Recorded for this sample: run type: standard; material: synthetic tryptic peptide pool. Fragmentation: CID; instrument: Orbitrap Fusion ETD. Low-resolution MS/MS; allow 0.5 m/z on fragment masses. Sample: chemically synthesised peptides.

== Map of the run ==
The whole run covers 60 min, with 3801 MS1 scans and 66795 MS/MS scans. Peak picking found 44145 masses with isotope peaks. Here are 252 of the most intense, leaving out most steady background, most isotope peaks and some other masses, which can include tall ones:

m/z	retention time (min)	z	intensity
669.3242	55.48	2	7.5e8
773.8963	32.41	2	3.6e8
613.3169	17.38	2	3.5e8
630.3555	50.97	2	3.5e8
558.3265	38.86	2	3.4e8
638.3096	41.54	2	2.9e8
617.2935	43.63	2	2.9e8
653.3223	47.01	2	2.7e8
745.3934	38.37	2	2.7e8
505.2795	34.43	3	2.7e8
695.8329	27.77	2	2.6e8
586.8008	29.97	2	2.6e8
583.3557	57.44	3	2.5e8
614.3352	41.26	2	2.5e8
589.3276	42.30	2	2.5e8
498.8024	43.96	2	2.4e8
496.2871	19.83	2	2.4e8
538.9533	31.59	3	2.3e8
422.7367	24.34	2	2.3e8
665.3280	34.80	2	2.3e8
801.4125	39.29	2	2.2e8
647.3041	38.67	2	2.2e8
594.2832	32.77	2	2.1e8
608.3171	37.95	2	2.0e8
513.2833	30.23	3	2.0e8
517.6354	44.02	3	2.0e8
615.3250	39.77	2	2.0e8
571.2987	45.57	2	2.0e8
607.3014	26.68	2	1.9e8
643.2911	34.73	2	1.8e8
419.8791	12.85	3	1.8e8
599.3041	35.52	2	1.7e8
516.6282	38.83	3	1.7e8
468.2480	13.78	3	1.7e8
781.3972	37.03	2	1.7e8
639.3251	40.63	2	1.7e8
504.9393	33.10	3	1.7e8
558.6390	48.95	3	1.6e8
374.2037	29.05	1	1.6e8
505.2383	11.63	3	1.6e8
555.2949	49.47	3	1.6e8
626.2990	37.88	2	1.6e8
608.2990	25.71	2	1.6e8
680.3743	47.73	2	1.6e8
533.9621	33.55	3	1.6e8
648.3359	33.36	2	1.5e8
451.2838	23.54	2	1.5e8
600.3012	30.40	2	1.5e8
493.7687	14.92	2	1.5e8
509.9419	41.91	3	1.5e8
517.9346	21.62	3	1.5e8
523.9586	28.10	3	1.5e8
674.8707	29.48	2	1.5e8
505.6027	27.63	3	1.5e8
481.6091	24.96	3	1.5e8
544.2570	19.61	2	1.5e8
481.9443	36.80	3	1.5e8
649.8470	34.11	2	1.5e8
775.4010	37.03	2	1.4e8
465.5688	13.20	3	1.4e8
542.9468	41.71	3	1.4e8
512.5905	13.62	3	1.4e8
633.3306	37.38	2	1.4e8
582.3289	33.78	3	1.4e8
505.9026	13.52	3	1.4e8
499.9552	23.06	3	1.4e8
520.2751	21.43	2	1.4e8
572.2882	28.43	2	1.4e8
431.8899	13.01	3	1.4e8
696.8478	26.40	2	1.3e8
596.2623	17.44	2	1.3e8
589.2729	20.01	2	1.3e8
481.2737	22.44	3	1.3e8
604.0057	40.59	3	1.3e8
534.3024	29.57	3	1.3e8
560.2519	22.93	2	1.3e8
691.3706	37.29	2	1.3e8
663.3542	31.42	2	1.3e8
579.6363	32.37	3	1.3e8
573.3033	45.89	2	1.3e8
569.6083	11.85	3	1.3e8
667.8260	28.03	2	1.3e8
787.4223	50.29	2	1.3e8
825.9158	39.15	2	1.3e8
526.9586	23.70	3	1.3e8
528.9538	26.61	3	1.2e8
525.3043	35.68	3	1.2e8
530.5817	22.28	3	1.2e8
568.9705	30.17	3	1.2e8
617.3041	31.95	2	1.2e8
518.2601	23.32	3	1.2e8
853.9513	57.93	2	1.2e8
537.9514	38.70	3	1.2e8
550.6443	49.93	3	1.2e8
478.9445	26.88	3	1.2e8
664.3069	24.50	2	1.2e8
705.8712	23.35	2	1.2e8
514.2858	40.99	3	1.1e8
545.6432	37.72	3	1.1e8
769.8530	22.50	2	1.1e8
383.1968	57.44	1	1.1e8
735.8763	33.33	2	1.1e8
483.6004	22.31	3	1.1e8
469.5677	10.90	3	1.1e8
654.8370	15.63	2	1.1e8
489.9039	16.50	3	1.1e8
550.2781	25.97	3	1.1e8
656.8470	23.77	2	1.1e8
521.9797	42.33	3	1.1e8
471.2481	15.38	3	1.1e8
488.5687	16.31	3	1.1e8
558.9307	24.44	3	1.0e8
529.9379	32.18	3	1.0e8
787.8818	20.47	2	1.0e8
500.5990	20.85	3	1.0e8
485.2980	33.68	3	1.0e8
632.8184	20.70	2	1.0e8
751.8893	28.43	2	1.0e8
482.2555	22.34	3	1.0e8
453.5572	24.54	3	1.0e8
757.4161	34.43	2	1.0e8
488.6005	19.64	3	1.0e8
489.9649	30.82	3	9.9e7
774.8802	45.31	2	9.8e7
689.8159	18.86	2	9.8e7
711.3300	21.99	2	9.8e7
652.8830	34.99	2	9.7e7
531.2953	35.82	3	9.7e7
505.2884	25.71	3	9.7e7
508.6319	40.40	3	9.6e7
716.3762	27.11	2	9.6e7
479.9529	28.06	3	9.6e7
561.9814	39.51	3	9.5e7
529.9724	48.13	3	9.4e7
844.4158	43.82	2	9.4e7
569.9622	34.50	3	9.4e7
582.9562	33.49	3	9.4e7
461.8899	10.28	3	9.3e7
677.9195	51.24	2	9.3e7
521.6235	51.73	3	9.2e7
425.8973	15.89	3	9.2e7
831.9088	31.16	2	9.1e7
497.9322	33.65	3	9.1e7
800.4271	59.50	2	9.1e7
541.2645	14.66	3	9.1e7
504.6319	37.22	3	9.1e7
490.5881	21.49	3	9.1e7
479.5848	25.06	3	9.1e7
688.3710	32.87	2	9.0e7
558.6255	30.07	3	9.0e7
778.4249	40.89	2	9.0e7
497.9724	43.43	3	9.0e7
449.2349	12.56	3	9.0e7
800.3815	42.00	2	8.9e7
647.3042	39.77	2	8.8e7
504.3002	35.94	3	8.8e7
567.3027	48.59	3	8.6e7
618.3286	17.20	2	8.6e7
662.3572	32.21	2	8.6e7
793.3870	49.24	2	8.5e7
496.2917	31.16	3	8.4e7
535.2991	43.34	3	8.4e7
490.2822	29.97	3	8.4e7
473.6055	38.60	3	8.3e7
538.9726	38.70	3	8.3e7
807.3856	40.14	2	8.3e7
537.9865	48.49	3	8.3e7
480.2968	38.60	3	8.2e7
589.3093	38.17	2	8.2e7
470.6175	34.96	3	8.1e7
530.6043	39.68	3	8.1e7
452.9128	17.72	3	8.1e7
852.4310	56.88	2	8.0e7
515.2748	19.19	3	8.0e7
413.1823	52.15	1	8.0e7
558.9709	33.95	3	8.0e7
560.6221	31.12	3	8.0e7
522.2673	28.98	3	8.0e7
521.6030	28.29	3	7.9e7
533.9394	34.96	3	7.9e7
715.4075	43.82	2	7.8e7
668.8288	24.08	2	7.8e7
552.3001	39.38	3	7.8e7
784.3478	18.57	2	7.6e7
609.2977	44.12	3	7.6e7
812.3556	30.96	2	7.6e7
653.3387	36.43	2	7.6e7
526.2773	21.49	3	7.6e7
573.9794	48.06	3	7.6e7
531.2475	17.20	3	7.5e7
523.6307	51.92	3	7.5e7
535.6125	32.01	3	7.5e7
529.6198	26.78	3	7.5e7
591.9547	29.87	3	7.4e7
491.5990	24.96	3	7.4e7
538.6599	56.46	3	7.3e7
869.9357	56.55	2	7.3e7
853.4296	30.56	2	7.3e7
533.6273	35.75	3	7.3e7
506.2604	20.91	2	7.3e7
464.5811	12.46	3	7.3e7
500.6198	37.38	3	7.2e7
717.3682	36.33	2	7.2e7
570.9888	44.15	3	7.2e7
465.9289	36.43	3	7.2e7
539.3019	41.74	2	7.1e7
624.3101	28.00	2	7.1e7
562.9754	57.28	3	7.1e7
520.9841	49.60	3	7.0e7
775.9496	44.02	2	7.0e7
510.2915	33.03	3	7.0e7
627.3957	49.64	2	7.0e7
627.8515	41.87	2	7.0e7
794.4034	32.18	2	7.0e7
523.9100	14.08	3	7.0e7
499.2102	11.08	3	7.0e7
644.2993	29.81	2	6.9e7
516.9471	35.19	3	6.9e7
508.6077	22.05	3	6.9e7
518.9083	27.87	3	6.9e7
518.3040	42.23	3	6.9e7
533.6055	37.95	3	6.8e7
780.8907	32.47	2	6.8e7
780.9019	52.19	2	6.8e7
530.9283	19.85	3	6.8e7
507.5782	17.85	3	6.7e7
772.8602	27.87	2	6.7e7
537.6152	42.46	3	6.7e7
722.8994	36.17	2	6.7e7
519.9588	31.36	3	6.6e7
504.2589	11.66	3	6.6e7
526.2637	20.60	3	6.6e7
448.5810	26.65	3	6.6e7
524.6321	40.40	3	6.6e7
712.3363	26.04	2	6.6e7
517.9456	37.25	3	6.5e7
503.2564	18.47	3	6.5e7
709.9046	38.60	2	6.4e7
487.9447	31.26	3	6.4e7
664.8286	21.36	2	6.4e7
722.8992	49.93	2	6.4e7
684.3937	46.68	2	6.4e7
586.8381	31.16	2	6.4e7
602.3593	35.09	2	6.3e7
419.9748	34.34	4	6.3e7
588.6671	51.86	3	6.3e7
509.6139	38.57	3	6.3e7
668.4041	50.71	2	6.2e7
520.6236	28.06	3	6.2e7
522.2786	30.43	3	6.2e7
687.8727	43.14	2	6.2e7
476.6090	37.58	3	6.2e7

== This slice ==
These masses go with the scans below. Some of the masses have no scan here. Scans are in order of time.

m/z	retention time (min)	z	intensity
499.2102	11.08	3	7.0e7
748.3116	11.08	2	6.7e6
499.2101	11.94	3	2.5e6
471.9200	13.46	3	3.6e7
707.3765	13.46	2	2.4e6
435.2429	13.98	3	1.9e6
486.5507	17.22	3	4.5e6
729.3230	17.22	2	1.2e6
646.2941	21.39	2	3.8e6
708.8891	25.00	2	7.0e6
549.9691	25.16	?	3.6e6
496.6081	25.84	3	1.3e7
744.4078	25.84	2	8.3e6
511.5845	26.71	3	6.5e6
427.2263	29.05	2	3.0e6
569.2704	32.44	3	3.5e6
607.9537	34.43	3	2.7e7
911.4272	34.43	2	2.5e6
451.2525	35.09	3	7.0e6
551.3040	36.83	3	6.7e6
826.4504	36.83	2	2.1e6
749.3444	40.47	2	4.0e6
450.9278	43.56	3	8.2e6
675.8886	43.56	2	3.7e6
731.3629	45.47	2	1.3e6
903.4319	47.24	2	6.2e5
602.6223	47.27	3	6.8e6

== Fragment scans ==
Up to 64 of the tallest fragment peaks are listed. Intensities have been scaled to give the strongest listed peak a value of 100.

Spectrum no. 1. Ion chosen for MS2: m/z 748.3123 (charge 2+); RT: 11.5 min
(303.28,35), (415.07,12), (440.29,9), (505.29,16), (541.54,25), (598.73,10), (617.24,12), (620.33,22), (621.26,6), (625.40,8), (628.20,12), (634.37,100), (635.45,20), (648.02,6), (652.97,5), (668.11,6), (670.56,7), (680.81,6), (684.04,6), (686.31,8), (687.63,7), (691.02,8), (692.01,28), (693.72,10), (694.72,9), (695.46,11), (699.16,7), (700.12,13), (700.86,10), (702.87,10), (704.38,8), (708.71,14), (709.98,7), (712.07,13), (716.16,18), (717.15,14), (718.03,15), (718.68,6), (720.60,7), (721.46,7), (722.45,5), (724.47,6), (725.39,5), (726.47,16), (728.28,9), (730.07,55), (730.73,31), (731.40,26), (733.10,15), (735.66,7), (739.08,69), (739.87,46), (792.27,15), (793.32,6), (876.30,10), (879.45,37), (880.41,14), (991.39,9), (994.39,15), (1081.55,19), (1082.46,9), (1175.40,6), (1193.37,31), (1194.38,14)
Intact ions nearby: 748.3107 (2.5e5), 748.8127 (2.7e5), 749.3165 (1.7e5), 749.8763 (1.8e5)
Labelled peaks: 303.28 [y2 +KR] | 505.29 [y4 +SD] | 620.33 [y5 +D] | 792.27 [y7 +GD] | 879.45 [y8 +S] | 440.29 [y8++] | 994.39 [y9 +D] | 1081.55 [y10 +S] | 541.54 [y10++] | 598.73 [y11++ +D] | 634.37 [y12++ +A] | 692.01 [y13++ +D] | 415.07 [b4] | 617.24 [b6 +SD] | 704.38 [b7 +S] | 876.30 [b9 +GD] | 991.39 [b10 +D] | 1193.37 [b12 +SD] | 625.40 [y12-H2O++] | 686.31 [b7-H2O] | 1175.40 [b12-H2O] | 739.08 [p-H2O++] | 621.26 [y5 M+1] | 793.32 [y7 M+1] | 880.41 [y8 M+1] | 1082.46 [y10 M+1] | 1194.38 [b12 M+1]
Best candidate: LDADSDSGDDSDKR, probability 99%

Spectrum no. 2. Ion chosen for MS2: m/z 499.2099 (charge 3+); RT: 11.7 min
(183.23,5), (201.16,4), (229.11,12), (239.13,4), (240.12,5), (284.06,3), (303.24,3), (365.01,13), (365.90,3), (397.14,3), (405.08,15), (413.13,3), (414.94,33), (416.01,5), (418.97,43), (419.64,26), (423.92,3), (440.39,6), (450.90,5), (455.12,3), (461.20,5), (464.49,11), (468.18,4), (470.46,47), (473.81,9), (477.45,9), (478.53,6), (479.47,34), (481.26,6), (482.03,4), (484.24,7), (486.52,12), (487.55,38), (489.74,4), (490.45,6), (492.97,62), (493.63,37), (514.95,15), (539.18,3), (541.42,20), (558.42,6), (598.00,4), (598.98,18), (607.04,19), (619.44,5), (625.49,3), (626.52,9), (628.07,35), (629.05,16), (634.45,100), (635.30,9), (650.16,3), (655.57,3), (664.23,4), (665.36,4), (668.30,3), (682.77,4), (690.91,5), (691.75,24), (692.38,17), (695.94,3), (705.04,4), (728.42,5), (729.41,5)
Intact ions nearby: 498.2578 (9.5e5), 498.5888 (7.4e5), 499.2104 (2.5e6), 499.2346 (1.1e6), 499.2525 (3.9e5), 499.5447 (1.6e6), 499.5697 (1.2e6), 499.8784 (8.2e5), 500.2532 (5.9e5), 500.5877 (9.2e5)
Same neutral mass as scan 1, in a different charge state and at about the same time. The peaks in common include that scan's b4, y2, y8++, y10++, y11++, y12++ and y13++.
Labelled peaks: 303.24 [y2 +KR] | 440.39 [y8++] | 541.42 [y10++ +SD] | 598.98 [y11++ +D] | 634.45 [y12++ +A] | 691.75 [y13++ +D] | 229.11 [b2 +LD] | 414.94 [b4 +AD] | 484.24 [b5-H2O] | 201.16 [a2] | 493.63 [p-H2O+++] | 416.01 [b4 M+1]
Best candidate: LDADSDSGDDSDKR, probability 99%

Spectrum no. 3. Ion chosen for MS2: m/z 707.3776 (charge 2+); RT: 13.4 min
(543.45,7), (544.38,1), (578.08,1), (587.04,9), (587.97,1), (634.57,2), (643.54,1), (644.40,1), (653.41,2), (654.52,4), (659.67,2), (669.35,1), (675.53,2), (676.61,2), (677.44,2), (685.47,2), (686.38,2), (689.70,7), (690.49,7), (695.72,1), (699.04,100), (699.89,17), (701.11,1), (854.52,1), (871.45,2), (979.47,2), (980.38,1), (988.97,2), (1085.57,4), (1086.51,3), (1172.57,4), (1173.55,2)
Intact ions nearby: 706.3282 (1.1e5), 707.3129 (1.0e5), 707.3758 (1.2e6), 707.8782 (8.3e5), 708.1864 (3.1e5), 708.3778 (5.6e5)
Labelled peaks: 1085.57 [y11] | 1172.57 [y12 +S] | 587.04 [y12++] | 871.45 [b8] | 1086.51 [y11 M+1] | 1173.55 [y12 M+1]
Best candidate: QISPSTRTPGGQGK, probability 99%

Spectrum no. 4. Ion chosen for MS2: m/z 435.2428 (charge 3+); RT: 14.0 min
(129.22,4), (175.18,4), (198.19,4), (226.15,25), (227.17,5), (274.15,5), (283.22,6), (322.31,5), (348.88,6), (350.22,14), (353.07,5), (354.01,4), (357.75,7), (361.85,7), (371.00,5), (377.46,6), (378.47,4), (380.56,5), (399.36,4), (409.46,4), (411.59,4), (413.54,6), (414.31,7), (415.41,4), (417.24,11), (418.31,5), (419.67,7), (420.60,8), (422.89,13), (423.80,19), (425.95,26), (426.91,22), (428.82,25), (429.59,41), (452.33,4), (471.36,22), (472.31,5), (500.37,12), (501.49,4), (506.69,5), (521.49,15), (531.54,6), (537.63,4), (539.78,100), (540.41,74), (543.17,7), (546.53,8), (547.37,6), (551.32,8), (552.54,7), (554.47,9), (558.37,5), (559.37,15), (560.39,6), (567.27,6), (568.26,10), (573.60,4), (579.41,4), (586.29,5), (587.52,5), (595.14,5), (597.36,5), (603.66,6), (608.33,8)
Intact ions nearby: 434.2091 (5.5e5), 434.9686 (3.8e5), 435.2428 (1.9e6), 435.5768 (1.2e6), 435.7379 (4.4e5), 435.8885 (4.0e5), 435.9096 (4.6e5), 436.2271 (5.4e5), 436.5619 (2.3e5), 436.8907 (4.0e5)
Labelled peaks: 471.36 [y4] | 539.78 [y10++] | 226.15 [b2 +QP] | 452.33 [b4 +PE] | 551.32 [b5 +V] | 608.33 [b6 +G] | 417.24 [b8++ +PQ] | 198.19 [a2] | 429.59 [p-H2O+++] | 472.31 [y4 M+1]
Best candidate: QPPEVGPQPARK, probability 95%

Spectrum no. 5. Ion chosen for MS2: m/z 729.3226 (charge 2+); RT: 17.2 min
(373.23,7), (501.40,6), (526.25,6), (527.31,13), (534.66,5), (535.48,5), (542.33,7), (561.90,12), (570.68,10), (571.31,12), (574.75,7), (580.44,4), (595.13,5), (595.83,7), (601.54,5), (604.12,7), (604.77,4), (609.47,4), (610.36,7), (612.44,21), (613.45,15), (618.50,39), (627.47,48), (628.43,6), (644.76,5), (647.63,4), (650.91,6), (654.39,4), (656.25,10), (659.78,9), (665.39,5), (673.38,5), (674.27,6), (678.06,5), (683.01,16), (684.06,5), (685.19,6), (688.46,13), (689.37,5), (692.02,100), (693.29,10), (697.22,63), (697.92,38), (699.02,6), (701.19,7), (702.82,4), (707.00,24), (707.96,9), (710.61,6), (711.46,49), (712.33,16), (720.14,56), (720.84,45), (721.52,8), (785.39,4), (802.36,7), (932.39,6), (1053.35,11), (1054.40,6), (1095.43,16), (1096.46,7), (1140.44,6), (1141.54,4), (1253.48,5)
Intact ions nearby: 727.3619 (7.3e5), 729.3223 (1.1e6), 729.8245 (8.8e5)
Labelled peaks: 542.33 [y5] | 932.39 [y8 +M(+15.99)EN] | 1095.43 [y9 +Y] | 612.44 [y10++ +K] | 526.25 [b4] | 673.38 [b5 +M(+15.99)] | 802.36 [b6 +E] | 1053.35 [b8 +NH] | 527.31 [b8++] | 1140.44 [b9 +S] | 570.68 [b9++] | 1253.48 [b10 +I] | 627.47 [b10++] | 692.02 [b11++ +E] | 656.25 [y6 or b5-NH3] | 720.14 [p-H2O++] | 1054.40 [b8 M+1] | 1096.46 [y9 M+1] | 1141.54 [b9 M+1]
Best candidate: YAKYM(+15.99)ENHSIEG, probability 99%

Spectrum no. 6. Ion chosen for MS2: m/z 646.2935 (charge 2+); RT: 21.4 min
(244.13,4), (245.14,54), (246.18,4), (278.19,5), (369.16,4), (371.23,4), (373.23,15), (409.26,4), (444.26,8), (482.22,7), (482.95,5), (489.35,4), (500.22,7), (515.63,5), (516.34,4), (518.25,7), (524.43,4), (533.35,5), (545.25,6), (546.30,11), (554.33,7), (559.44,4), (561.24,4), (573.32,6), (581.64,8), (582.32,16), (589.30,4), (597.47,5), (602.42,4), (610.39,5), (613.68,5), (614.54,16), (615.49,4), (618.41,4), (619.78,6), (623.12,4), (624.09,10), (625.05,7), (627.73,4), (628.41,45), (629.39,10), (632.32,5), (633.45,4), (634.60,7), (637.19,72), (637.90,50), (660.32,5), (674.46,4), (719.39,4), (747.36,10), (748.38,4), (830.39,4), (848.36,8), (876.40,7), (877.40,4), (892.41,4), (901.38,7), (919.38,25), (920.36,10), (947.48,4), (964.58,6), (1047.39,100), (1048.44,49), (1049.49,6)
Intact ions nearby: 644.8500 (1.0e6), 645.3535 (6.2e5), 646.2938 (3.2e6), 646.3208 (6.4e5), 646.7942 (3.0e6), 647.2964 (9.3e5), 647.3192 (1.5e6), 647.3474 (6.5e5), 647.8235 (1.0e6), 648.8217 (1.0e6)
Labelled peaks: 245.14 [y2 +PE] | 373.23 [y3 +K] | 444.26 [y4 +A] | 573.32 [y5 +E] | 660.32 [y6 +S] | 747.36 [y7 +S] | 876.40 [y8 +E] | 947.48 [y9 +A] | 244.13 [b2 +GW] | 545.25 [b5 +TAE] | 632.32 [b6 +S] | 719.39 [b7 +S] | 848.36 [b8 +E] | 919.38 [b9 +A] | 1047.39 [b10 +K] | 830.39 [b8-H2O] | 901.38 [b9-H2O] | 637.19 [p-H2O++] | 748.38 [y7 M+1] | 877.40 [y8 M+1] | 920.36 [b9 M+1]
Best candidate: GWTAESSEAKPE, probability 99%

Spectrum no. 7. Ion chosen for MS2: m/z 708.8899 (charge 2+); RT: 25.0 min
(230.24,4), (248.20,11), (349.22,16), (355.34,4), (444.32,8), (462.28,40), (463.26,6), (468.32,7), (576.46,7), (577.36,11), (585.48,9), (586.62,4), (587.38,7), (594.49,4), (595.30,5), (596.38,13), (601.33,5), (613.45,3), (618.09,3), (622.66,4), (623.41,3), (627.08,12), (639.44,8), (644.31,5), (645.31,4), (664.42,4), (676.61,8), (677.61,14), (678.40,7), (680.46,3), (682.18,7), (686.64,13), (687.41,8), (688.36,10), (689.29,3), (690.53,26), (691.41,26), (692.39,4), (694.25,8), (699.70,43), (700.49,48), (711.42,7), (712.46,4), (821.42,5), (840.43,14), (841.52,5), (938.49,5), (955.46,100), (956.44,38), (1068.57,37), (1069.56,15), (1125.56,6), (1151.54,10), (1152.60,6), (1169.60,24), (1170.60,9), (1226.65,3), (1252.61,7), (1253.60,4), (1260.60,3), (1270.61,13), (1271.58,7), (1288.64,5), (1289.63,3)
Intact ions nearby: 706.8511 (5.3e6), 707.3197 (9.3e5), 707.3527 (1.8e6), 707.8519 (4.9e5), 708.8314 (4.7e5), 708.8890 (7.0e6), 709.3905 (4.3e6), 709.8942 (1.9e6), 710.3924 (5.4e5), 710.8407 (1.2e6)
Labelled peaks: 248.20 [y2 +TK] | 349.22 [y3 +T] | 462.28 [y4 +I] | 577.36 [y5 +D] | 821.42 [y7 +DE] | 1260.60 [y11] | 355.34 [b3 +RVV] | 468.32 [b4 +L] | 596.38 [b5 +Q] | 711.42 [b6 +D] | 840.43 [b7 +E] | 955.46 [b8 +D] | 1068.57 [b9 +I] | 1169.60 [b10 +T] | 585.48 [b10++] | 1270.61 [b11 +T] | 230.24 [y2-H2O] | 444.32 [y4-H2O] | 688.36 [y6-H2O] | 938.49 [b8-NH3] | 1151.54 [b10-H2O] | 1252.61 [b11-H2O] | 699.70 [p-H2O++] | 463.26 [y4 M+1] | 712.46 [b6 M+1] | 841.52 [b7 M+1] | 956.44 [b8 M+1] | 1069.56 [b9 M+1] | 1170.60 [b10 M+1] | 1271.58 [b11 M+1]
Best candidate: RVVLQDEDITTK, probability 99%

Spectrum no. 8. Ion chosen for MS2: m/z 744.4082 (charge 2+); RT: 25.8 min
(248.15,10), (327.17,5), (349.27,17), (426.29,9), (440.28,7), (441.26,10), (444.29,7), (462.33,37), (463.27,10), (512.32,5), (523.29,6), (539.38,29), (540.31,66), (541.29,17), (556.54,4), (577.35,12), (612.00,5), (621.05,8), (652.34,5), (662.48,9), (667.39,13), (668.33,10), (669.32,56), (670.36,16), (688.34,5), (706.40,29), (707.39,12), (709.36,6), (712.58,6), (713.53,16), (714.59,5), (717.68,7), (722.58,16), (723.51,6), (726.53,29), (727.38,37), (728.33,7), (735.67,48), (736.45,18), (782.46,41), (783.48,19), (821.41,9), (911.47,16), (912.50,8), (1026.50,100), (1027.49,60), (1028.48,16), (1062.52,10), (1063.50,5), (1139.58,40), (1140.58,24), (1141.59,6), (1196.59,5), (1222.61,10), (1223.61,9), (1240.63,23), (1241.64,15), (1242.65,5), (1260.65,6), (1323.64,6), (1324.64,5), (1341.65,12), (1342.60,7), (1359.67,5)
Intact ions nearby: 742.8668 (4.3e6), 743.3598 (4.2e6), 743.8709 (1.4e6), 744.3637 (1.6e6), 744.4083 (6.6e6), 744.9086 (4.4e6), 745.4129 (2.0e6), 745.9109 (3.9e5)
Compared with scan 7, this peptide measures about 71.04 Da heavier. Recurring here: that scan's y2, y3, y4, y5, y7 and y11. Shifted by that mass: that scan's b3 to 426.29 (b4 here), b4 to 539.38 (b5 here), b5 to 667.39 (b6 here), b6 to 782.46 (b7 here), b7 to 911.47 (b8 here).
Labelled peaks: 248.15 [y2 +TK] | 349.27 [y3 +T] | 462.33 [y4 +I] | 577.35 [y5 +D] | 706.40 [y6 +E] | 821.41 [y7 +D] | 1062.52 [y9 +LQ] | 1260.65 [y11 +VV] | 327.17 [b3 +ARV] | 426.29 [b4 +V] | 539.38 [b5 +L] | 667.39 [b6 +Q] | 782.46 [b7 +D] | 911.47 [b8 +E] | 1026.50 [b9 +D] | 1139.58 [b10 +I] | 1240.63 [b11 +T] | 1341.65 [b12 +T] | 444.29 [y4-H2O] | 688.34 [y6-H2O] | 1222.61 [b11-H2O] | 1323.64 [b12-H2O] | 735.67 [p-H2O++] | 463.27 [y4 M+1] | 707.39 [y6 M+1] | 783.48 [b7 M+1] | 912.50 [b8 M+1] | 1027.49 [b9 M+1] | 1063.50 [y9 M+1] | 1140.58 [b10 M+1] | 1241.64 [b11 M+1] | 1342.60 [b12 M+1]
Best candidate: ARVVLQDEDITTK, probability 99%

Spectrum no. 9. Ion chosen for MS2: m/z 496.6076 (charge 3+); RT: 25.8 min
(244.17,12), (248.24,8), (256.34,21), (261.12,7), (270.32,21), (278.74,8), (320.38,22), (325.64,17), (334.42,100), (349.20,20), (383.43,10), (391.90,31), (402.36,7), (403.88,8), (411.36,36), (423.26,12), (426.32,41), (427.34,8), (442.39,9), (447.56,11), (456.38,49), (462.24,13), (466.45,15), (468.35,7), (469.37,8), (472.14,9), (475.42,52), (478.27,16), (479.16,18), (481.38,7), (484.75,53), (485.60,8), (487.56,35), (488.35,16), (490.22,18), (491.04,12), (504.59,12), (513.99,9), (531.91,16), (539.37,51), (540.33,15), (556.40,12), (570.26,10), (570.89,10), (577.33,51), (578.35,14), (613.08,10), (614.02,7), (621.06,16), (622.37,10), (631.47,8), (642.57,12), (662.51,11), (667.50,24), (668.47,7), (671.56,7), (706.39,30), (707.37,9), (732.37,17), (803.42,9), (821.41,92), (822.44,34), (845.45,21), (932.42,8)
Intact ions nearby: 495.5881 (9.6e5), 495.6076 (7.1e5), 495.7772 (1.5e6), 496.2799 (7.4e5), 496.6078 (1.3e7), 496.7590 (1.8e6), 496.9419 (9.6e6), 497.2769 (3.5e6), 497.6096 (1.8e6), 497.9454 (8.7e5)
The same neutral mass as scan 8, in a different charge state and at about the same time. Shared peaks include that scan's b5, b6, y2, y3, y4, y5, y6 and y7.
Labelled peaks: 248.24 [y2 +TK] | 349.20 [y3 +T] | 462.24 [y4 +I] | 577.33 [y5 +D] | 706.39 [y6 +E] | 821.41 [y7 +D] | 411.36 [y7++] | 475.42 [y8++ +Q] | 531.91 [y9++ +L] | 426.32 [b4] | 539.37 [b5 +L] | 270.32 [b5++] | 667.50 [b6 +Q] | 334.42 [b6++] | 391.90 [b7++ +D] | 456.38 [b8++ +E] | 513.99 [b9++ +D] | 570.26 [b10++ +I] | 621.06 [b11++ +T] | 671.56 [b12++ +T] | 402.36 [y7-H2O++] | 932.42 [y8-NH3] | 662.51 [b12-H2O++] | 427.34 [b4 M+1] | 540.33 [b5 M+1] | 578.35 [y5 M+1] | 668.47 [b6 M+1] | 707.37 [y6 M+1] | 822.44 [y7 M+1]
Best candidate: ARVVLQDEDITTK, probability 99%

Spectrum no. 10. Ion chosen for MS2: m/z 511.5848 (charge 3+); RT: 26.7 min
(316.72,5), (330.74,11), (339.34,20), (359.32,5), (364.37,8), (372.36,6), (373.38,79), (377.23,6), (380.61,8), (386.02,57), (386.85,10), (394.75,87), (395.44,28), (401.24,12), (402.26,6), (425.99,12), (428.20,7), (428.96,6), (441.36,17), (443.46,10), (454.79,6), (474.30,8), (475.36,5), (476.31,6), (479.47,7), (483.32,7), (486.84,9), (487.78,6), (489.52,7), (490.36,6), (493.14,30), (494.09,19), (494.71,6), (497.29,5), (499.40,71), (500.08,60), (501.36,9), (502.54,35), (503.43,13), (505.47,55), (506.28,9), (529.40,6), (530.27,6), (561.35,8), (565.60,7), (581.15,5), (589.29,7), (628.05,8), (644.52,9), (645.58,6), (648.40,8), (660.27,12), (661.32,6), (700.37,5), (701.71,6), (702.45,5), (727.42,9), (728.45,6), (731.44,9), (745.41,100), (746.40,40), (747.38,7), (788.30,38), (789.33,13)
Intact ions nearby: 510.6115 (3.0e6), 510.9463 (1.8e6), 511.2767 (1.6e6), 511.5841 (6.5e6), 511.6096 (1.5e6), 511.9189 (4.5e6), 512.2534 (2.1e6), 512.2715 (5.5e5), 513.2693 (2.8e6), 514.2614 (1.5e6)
Labelled peaks: 474.30 [y3 +WLR] | 561.35 [y4 +S] | 648.40 [y5 +S] | 745.41 [y6 +P] | 373.38 [y6++] | 501.36 [y9++ +GAQ] | 731.44 [y13++] | 589.29 [b6] | 660.27 [b7 +A] | 330.74 [b7++] | 788.30 [b8 +Q] | 394.75 [b8++] | 443.46 [b9++ +P] | 486.84 [b10++ +S] | 727.42 [y6-H2O] | 505.47 [p-H2O+++] | 661.32 [b7 M+1] | 746.40 [y6 M+1] | 789.33 [b8 M+1]
Best candidate: ASRC(+57.02)GGAQPSSWLR, probability 99%

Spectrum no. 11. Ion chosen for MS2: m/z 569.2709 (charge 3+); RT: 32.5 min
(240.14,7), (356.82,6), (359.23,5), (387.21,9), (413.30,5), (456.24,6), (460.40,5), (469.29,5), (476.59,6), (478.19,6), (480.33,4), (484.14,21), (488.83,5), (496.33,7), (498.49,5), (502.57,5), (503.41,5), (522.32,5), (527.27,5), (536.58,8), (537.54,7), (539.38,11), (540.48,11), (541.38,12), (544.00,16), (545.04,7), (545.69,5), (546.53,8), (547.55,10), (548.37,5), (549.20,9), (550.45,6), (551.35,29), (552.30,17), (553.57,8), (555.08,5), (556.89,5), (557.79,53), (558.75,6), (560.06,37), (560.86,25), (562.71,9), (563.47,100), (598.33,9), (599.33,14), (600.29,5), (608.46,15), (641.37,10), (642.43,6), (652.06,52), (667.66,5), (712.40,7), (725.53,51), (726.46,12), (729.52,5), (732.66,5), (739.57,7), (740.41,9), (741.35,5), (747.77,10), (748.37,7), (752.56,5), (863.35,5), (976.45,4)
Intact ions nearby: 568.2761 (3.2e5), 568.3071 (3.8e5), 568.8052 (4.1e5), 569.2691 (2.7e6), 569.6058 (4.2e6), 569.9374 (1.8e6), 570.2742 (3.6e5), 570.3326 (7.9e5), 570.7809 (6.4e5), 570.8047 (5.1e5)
Labelled peaks: 599.33 [y5] | 712.40 [y6 +I] | 544.00 [y9++ +C(+57.02)TL] | 608.46 [y10++ +E] | 652.06 [y11++ +S] | 725.53 [y12++ +F] | 240.14 [b2-NH3] | 387.21 [b3-NH3] | 863.35 [b7-H2O] | 976.45 [b8-H2O] | 484.14 [y4 or y12+++] | 563.47 [p-H2O+++] | 600.29 [y5 M+1]
Best candidate: QQFSEC(+57.02)TLIDATHR, probability 99%

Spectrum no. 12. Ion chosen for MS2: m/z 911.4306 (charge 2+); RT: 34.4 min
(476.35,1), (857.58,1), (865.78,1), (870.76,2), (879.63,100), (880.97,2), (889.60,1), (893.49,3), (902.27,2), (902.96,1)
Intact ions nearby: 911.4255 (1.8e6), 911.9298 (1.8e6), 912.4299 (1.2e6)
Labelled peaks: 476.35 [y4]
Best candidate: YGRFLC(+57.02)C(+57.02)M(+15.99)LETVTR, probability 60%; another sequence or form, probability 40%

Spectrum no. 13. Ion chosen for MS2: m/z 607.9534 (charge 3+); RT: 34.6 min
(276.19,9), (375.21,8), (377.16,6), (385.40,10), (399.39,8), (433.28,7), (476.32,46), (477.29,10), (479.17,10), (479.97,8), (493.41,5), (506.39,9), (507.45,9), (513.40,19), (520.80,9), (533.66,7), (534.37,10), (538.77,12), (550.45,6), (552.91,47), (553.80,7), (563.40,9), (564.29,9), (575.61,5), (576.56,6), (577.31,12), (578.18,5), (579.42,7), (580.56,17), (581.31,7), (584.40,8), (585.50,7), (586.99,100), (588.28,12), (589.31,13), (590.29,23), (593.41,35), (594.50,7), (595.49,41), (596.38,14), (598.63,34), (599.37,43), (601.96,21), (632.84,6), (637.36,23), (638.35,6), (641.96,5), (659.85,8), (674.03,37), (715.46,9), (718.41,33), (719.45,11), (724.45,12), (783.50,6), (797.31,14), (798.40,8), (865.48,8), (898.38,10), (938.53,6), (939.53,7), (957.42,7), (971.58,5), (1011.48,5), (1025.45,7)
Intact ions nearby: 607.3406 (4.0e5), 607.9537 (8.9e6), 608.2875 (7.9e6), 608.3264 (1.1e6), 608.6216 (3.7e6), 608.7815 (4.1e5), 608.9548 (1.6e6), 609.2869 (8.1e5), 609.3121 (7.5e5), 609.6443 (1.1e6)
Labelled peaks: 276.19 [y2 +TR] | 375.21 [y3 +V] | 476.32 [y4 +T] | 718.41 [y6 +LE] | 865.48 [y7 +M(+15.99)] | 433.28 [y7++] | 1025.45 [y8 +C(+57.02)] | 513.40 [y8++] | 593.41 [y9++ +C(+57.02)] | 377.16 [b3 +YGR] | 637.36 [b5 +FL] | 797.31 [b6 +C(+57.02)] | 399.39 [b6++] | 957.42 [b7 +C(+57.02)] | 479.17 [b7++] | 552.91 [b8++ +M(+15.99)] | 674.03 [b10++ +LE] | 724.45 [b11++ +T] | 588.28 [y5-NH3] | 584.40 [y9-H2O++] | 601.96 [p-H2O+++] | 477.29 [y4 M+1] | 638.35 [b5 M+1] | 719.45 [y6 M+1] | 798.40 [b6 M+1]
Best candidate: YGRFLC(+57.02)C(+57.02)M(+15.99)LETVTR, probability 99%

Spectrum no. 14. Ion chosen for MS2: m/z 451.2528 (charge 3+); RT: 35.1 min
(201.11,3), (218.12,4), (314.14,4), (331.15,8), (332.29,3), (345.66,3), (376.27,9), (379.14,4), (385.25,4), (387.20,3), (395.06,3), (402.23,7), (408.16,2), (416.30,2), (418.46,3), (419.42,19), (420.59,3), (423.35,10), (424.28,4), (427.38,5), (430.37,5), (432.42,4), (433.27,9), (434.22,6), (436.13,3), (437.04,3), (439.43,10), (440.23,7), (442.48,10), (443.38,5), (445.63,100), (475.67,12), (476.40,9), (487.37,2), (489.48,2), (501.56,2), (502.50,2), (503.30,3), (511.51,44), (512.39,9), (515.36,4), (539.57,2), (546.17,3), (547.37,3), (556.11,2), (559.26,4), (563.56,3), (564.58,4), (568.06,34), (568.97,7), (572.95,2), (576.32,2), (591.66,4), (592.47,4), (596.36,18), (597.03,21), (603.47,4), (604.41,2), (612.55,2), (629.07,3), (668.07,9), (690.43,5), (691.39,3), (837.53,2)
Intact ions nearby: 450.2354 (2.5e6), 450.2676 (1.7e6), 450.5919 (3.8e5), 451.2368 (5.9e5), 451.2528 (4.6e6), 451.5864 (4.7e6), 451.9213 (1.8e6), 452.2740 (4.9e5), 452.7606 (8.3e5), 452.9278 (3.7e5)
Labelled peaks: 690.43 [y6] | 837.53 [y7 +F] | 419.42 [y7++] | 475.67 [y8++ +I] | 511.51 [y9++ +A] | 568.06 [y10++ +L] | 596.36 [y11++ +G] | 218.12 [b2 +C(+57.02)G] | 331.15 [b3 +L] | 402.23 [b4 +A] | 515.36 [b5 +I] | 439.43 [b8++ +FSK] | 445.63 [p-H2O+++]
Best candidate: C(+57.02)GLAIFSKQISK, probability 99%

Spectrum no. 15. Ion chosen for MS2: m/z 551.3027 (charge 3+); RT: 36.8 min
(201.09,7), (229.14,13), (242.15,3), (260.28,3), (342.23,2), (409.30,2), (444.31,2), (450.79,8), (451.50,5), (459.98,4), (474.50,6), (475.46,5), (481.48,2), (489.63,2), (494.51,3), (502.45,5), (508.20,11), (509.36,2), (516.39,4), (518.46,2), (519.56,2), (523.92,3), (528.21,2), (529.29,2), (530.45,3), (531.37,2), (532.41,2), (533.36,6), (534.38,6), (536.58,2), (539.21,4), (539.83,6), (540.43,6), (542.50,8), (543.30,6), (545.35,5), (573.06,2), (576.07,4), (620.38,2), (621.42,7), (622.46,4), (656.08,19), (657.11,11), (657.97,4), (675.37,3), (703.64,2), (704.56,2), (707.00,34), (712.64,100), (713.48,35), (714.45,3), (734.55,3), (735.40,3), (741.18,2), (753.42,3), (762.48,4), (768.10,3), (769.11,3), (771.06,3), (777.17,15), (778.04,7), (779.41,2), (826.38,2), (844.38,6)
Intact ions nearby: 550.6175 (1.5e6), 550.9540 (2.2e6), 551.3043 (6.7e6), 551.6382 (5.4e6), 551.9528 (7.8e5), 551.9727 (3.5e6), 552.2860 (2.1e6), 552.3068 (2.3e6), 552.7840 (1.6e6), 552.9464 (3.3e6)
Labelled peaks: 508.20 [y4] | 621.42 [y5 +L] | 734.55 [y6 +L] | 656.08 [y10++] | 712.64 [y11++ +L] | 777.17 [y12++ +E] | 229.14 [b2 +VE] | 342.23 [b3 +L] | 753.42 [b12++] | 450.79 [b7-H2O++] | 201.09 [a2] | 509.36 [y4 M+1]
Best candidate: VELC(+57.02)KQC(+57.02)LLVVYK, probability 99%

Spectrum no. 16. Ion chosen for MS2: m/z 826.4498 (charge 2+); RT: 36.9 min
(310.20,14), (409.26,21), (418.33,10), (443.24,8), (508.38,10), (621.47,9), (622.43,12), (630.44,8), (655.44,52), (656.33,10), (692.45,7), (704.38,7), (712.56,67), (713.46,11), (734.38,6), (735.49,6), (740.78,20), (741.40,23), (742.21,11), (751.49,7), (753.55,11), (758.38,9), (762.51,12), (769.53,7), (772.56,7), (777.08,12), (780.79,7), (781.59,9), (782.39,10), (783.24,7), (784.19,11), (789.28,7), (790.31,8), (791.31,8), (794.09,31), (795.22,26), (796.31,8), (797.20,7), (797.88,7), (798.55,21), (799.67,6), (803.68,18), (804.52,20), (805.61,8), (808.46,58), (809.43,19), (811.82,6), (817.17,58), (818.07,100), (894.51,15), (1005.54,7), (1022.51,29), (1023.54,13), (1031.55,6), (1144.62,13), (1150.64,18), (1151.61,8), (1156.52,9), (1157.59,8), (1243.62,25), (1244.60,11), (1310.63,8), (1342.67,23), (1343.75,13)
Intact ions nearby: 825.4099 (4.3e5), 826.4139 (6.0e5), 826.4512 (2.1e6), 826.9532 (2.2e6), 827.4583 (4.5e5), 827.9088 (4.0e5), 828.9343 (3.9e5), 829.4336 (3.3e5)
Same neutral mass as scan 15, in a different charge state and at about the same time. Recurring here: that scan's b12++, y4, y5, y6, y11++ and y12++.
Labelled peaks: 310.20 [y2 +YK] | 409.26 [y3 +V] | 508.38 [y4 +V] | 621.47 [y5 +L] | 734.38 [y6 +L] | 894.51 [y7 +C(+57.02)] | 1022.51 [y8 +Q] | 1150.64 [y9 +K] | 1310.63 [y10 +C(+57.02)] | 712.56 [y11++ +L] | 777.08 [y12++ +E] | 630.44 [b5] | 758.38 [b6 +Q] | 1031.55 [b8 +C(+57.02)L] | 1144.62 [b9 +L] | 1243.62 [b10 +V] | 622.43 [b10++] | 1342.67 [b11 +V] | 753.55 [b12++ +Y] | 1005.54 [y8-NH3] | 741.40 [b6-NH3] | 817.17 [p-H2O++] | 742.21 [b6-NH3 M+1] | 1023.54 [y8 M+1] | 1151.61 [y9 M+1] | 1244.60 [b10 M+1] | 1343.75 [b11 M+1]
Best candidate: VELC(+57.02)KQC(+57.02)LLVVYK, probability 99%

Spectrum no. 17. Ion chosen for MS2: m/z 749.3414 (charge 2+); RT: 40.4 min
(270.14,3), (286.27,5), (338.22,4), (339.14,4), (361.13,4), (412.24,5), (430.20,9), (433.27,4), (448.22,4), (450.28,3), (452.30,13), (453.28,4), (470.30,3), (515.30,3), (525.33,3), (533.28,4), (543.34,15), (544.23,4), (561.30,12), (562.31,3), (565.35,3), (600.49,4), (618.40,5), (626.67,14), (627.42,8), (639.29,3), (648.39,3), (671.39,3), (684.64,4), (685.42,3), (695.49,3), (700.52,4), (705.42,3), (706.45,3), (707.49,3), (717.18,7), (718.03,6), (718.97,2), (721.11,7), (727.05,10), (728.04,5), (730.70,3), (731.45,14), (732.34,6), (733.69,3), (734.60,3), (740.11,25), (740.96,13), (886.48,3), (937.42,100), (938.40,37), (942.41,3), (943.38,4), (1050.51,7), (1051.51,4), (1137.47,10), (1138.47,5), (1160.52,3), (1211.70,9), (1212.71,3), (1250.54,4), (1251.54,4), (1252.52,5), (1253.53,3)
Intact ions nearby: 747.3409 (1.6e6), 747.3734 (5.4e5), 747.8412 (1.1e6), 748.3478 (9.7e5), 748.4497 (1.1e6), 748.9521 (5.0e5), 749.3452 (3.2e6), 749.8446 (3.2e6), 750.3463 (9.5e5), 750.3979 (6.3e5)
Labelled peaks: 338.22 [y2 +YR] | 639.29 [y4 +WD] | 937.42 [y7 +PSN] | 1050.51 [y8 +L] | 1137.47 [y9 +S] | 1250.54 [y10 +L] | 361.13 [b3 +SC(+57.02)L] | 448.22 [b4 +S] | 561.30 [b5 +L] | 1160.52 [b10] | 430.20 [b4-H2O] | 543.34 [b5-H2O] | 533.28 [a5] | 740.11 [p-H2O++] | 544.23 [b5-H2O M+1] | 562.31 [b5 M+1] | 938.40 [y7 M+1] | 1051.51 [y8 M+1] | 1138.47 [y9 M+1] | 1251.54 [y10 M+1]
Best candidate: SC(+57.02)LSLPSNWDYR, probability 99%

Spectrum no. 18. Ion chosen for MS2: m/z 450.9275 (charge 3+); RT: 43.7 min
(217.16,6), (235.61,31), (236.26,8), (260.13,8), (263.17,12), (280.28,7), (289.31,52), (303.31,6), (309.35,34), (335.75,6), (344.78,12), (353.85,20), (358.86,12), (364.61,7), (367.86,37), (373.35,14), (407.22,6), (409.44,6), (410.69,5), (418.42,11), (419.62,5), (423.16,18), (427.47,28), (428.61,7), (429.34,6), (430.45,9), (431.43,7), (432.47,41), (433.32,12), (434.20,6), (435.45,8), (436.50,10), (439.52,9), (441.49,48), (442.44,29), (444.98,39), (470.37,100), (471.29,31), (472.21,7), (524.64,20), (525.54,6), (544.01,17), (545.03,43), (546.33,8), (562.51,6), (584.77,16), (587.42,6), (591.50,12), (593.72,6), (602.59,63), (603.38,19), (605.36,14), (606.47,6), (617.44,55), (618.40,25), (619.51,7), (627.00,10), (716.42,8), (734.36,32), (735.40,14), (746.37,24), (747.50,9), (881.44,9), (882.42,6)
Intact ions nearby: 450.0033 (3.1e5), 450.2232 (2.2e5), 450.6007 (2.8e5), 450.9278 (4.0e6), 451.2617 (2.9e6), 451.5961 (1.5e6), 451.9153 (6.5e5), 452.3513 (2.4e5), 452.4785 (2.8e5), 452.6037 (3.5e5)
Labelled peaks: 260.13 [y2 +LK] | 373.35 [y3 +I] | 470.37 [y4 +P] | 235.61 [y4++] | 617.44 [y5 +F] | 309.35 [y5++] | 746.37 [y6 +E] | 430.45 [y7++ +I] | 545.03 [y9++ +KT] | 602.59 [y10++ +D] | 263.17 [b2 +FD] | 605.36 [b5 +KTI] | 303.31 [b5++] | 734.36 [b6 +E] | 367.86 [b6++] | 881.44 [b7 +F] | 441.49 [b7++] | 546.33 [b9++ +PI] | 587.42 [b5-H2O] | 716.42 [b6-H2O] | 358.86 [b6-H2O++] | 432.47 [b7-H2O++] | 444.98 [p-H2O+++] | 471.29 [y4 M+1] | 606.47 [b5 M+1] | 618.40 [y5 M+1] | 735.40 [b6 M+1] | 747.50 [y6 M+1] | 882.42 [b7 M+1]
Best candidate: FDKTIEFPILK, probability 99%

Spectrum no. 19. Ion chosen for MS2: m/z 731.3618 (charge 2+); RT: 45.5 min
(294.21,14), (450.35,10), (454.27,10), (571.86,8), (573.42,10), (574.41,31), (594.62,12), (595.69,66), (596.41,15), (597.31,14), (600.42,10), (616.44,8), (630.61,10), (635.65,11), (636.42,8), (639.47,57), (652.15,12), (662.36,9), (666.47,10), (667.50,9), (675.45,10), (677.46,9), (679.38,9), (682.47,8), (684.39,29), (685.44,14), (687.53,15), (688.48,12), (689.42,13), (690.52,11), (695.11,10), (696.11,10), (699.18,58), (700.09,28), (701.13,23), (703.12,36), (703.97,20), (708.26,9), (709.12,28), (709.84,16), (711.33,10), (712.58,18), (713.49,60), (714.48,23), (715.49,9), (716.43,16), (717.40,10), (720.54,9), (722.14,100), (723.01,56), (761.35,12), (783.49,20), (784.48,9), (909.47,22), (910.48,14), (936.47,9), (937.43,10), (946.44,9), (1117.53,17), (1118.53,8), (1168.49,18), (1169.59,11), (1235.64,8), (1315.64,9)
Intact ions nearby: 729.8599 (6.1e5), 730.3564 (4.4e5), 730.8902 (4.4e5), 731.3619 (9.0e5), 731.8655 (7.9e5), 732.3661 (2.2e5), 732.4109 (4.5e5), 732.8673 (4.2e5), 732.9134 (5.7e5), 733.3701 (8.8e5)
Labelled peaks: 294.21 [y2 +FK] | 450.35 [y4 +GV] | 684.39 [y6 +SF] | 783.49 [y7 +V] | 946.44 [y8 +Y] | 1117.53 [y10 +GN] | 639.47 [y11++ +C(+57.02)] | 679.38 [b6] | 1168.49 [b11] | 1315.64 [b12 +F] | 761.35 [b7-NH3] | 722.14 [p-H2O++] | 685.44 [y6 M+1] | 784.48 [y7 M+1] | 1118.53 [y10 M+1] | 1169.59 [b11 M+1]
Best candidate: ALC(+57.02)GNYVSFGVFK, probability 99%

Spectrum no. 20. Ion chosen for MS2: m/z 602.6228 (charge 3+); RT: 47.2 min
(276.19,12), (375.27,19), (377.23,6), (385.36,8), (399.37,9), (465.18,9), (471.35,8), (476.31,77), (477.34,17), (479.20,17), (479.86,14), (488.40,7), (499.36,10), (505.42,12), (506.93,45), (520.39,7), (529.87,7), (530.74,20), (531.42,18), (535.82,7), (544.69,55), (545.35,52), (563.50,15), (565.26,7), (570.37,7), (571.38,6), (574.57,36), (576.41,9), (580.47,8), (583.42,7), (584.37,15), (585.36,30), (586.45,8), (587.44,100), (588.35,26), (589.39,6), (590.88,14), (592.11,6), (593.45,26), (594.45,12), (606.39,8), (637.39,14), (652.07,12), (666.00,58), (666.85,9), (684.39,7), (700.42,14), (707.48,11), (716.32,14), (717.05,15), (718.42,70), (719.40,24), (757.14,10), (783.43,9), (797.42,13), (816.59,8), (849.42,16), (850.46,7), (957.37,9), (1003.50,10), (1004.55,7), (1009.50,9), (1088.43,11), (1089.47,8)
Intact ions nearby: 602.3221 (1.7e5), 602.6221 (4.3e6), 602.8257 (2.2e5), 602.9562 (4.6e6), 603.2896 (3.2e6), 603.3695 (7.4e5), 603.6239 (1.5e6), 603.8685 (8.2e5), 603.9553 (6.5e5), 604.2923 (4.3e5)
Compared with scan 13, this peptide measures about 15.99 Da lighter. The peaks in common include that scan's b6, b6++, b7, b7++, y2, y3, y4 and y6. Shifted by that mass, divided by the ion's charge: that scan's b8++ to 544.69, b10++ to 666.00, b11++ to 716.32, y7 to 849.42, y8 to 1009.50.
Labelled peaks: 276.19 [y2 +TR] | 375.27 [y3 +V] | 476.31 [y4 +T] | 718.42 [y6 +LE] | 849.42 [y7 +M] | 1009.50 [y8 +C(+57.02)] | 505.42 [y8++] | 585.36 [y9++ +C(+57.02)] | 377.23 [b3 +YGR] | 637.39 [b5 +FL] | 797.42 [b6 +C(+57.02)] | 399.37 [b6++] | 957.37 [b7 +C(+57.02)] | 479.20 [b7++] | 1088.43 [b8 +M] | 544.69 [b8++] | 666.00 [b10++ +LE] | 716.32 [b11++ +T] | 816.59 [b13++ +VT] | 700.42 [y6-H2O] | 576.41 [y9-H2O++] | 535.82 [b8-H2O++] | 707.48 [b11-H2O++] | 477.34 [y4 M+1] | 719.40 [y6 M+1] | 850.46 [y7 M+1] | 1089.47 [b8 M+1]
Best candidate: YGRFLC(+57.02)C(+57.02)MLETVTR, probability 99%

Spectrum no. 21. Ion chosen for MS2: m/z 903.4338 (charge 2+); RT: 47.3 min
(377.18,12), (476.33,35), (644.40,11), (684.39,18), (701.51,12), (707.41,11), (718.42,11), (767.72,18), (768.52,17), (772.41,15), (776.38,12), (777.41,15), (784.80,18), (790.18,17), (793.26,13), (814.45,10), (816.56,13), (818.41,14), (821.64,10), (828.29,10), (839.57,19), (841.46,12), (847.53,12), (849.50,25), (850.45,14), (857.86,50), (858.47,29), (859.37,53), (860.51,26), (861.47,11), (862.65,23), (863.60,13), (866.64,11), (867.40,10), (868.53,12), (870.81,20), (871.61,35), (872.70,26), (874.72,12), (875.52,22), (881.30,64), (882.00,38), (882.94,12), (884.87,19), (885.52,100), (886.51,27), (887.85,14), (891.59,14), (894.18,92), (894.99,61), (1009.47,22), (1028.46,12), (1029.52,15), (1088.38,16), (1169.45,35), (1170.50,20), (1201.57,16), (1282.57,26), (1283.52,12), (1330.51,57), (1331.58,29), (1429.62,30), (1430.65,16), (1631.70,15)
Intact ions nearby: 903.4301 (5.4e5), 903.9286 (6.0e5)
The same neutral mass as scan 20, at another charge and at about the same time. Shared peaks include that scan's b3, b8, b13++, y4, y6, y7 and y8.
Labelled peaks: 476.33 [y4] | 718.42 [y6 +LE] | 849.50 [y7 +M] | 1009.47 [y8 +C(+57.02)] | 1169.45 [y9 +C(+57.02)] | 1282.57 [y10 +L] | 1429.62 [y11 +F] | 793.26 [y12++ +R] | 377.18 [b3 +YGR] | 1088.38 [b8] | 1201.57 [b9 +L] | 1330.51 [b10 +E] | 1631.70 [b13 +TVT] | 816.56 [b13++] | 894.18 [p-H2O++] | 850.45 [y7 M+1] | 1170.50 [y9 M+1] | 1283.52 [y10 M+1] | 1331.58 [b10 M+1] | 1430.65 [y11 M+1]
Best candidate: YGRFLC(+57.02)C(+57.02)MLETVTR, probability 99%

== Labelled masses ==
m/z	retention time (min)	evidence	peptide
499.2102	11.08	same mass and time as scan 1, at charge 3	LDADSDSGDDSDKR
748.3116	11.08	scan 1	LDADSDSGDDSDKR
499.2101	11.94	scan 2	LDADSDSGDDSDKR
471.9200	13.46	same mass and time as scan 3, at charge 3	QISPSTRTPGGQGK
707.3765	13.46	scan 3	QISPSTRTPGGQGK
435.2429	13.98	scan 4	QPPEVGPQPARK
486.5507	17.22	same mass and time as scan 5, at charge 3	YAKYM(+15.99)ENHSIEG
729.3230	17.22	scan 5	YAKYM(+15.99)ENHSIEG
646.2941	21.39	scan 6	GWTAESSEAKPE
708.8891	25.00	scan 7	RVVLQDEDITTK
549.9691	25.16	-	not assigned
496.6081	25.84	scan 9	ARVVLQDEDITTK
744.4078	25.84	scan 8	ARVVLQDEDITTK
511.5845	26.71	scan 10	ASRC(+57.02)GGAQPSSWLR
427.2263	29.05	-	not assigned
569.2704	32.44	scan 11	QQFSEC(+57.02)TLIDATHR
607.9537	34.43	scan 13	YGRFLC(+57.02)C(+57.02)M(+15.99)LETVTR
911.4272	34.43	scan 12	YGRFLC(+57.02)C(+57.02)M(+15.99)LETVTR (uncertain)
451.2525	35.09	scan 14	C(+57.02)GLAIFSKQISK
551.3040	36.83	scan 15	VELC(+57.02)KQC(+57.02)LLVVYK
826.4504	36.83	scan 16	VELC(+57.02)KQC(+57.02)LLVVYK
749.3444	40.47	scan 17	SC(+57.02)LSLPSNWDYR
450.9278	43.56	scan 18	FDKTIEFPILK
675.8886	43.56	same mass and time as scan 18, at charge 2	FDKTIEFPILK
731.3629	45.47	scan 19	ALC(+57.02)GNYVSFGVFK
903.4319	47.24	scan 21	YGRFLC(+57.02)C(+57.02)MLETVTR
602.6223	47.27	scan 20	YGRFLC(+57.02)C(+57.02)MLETVTR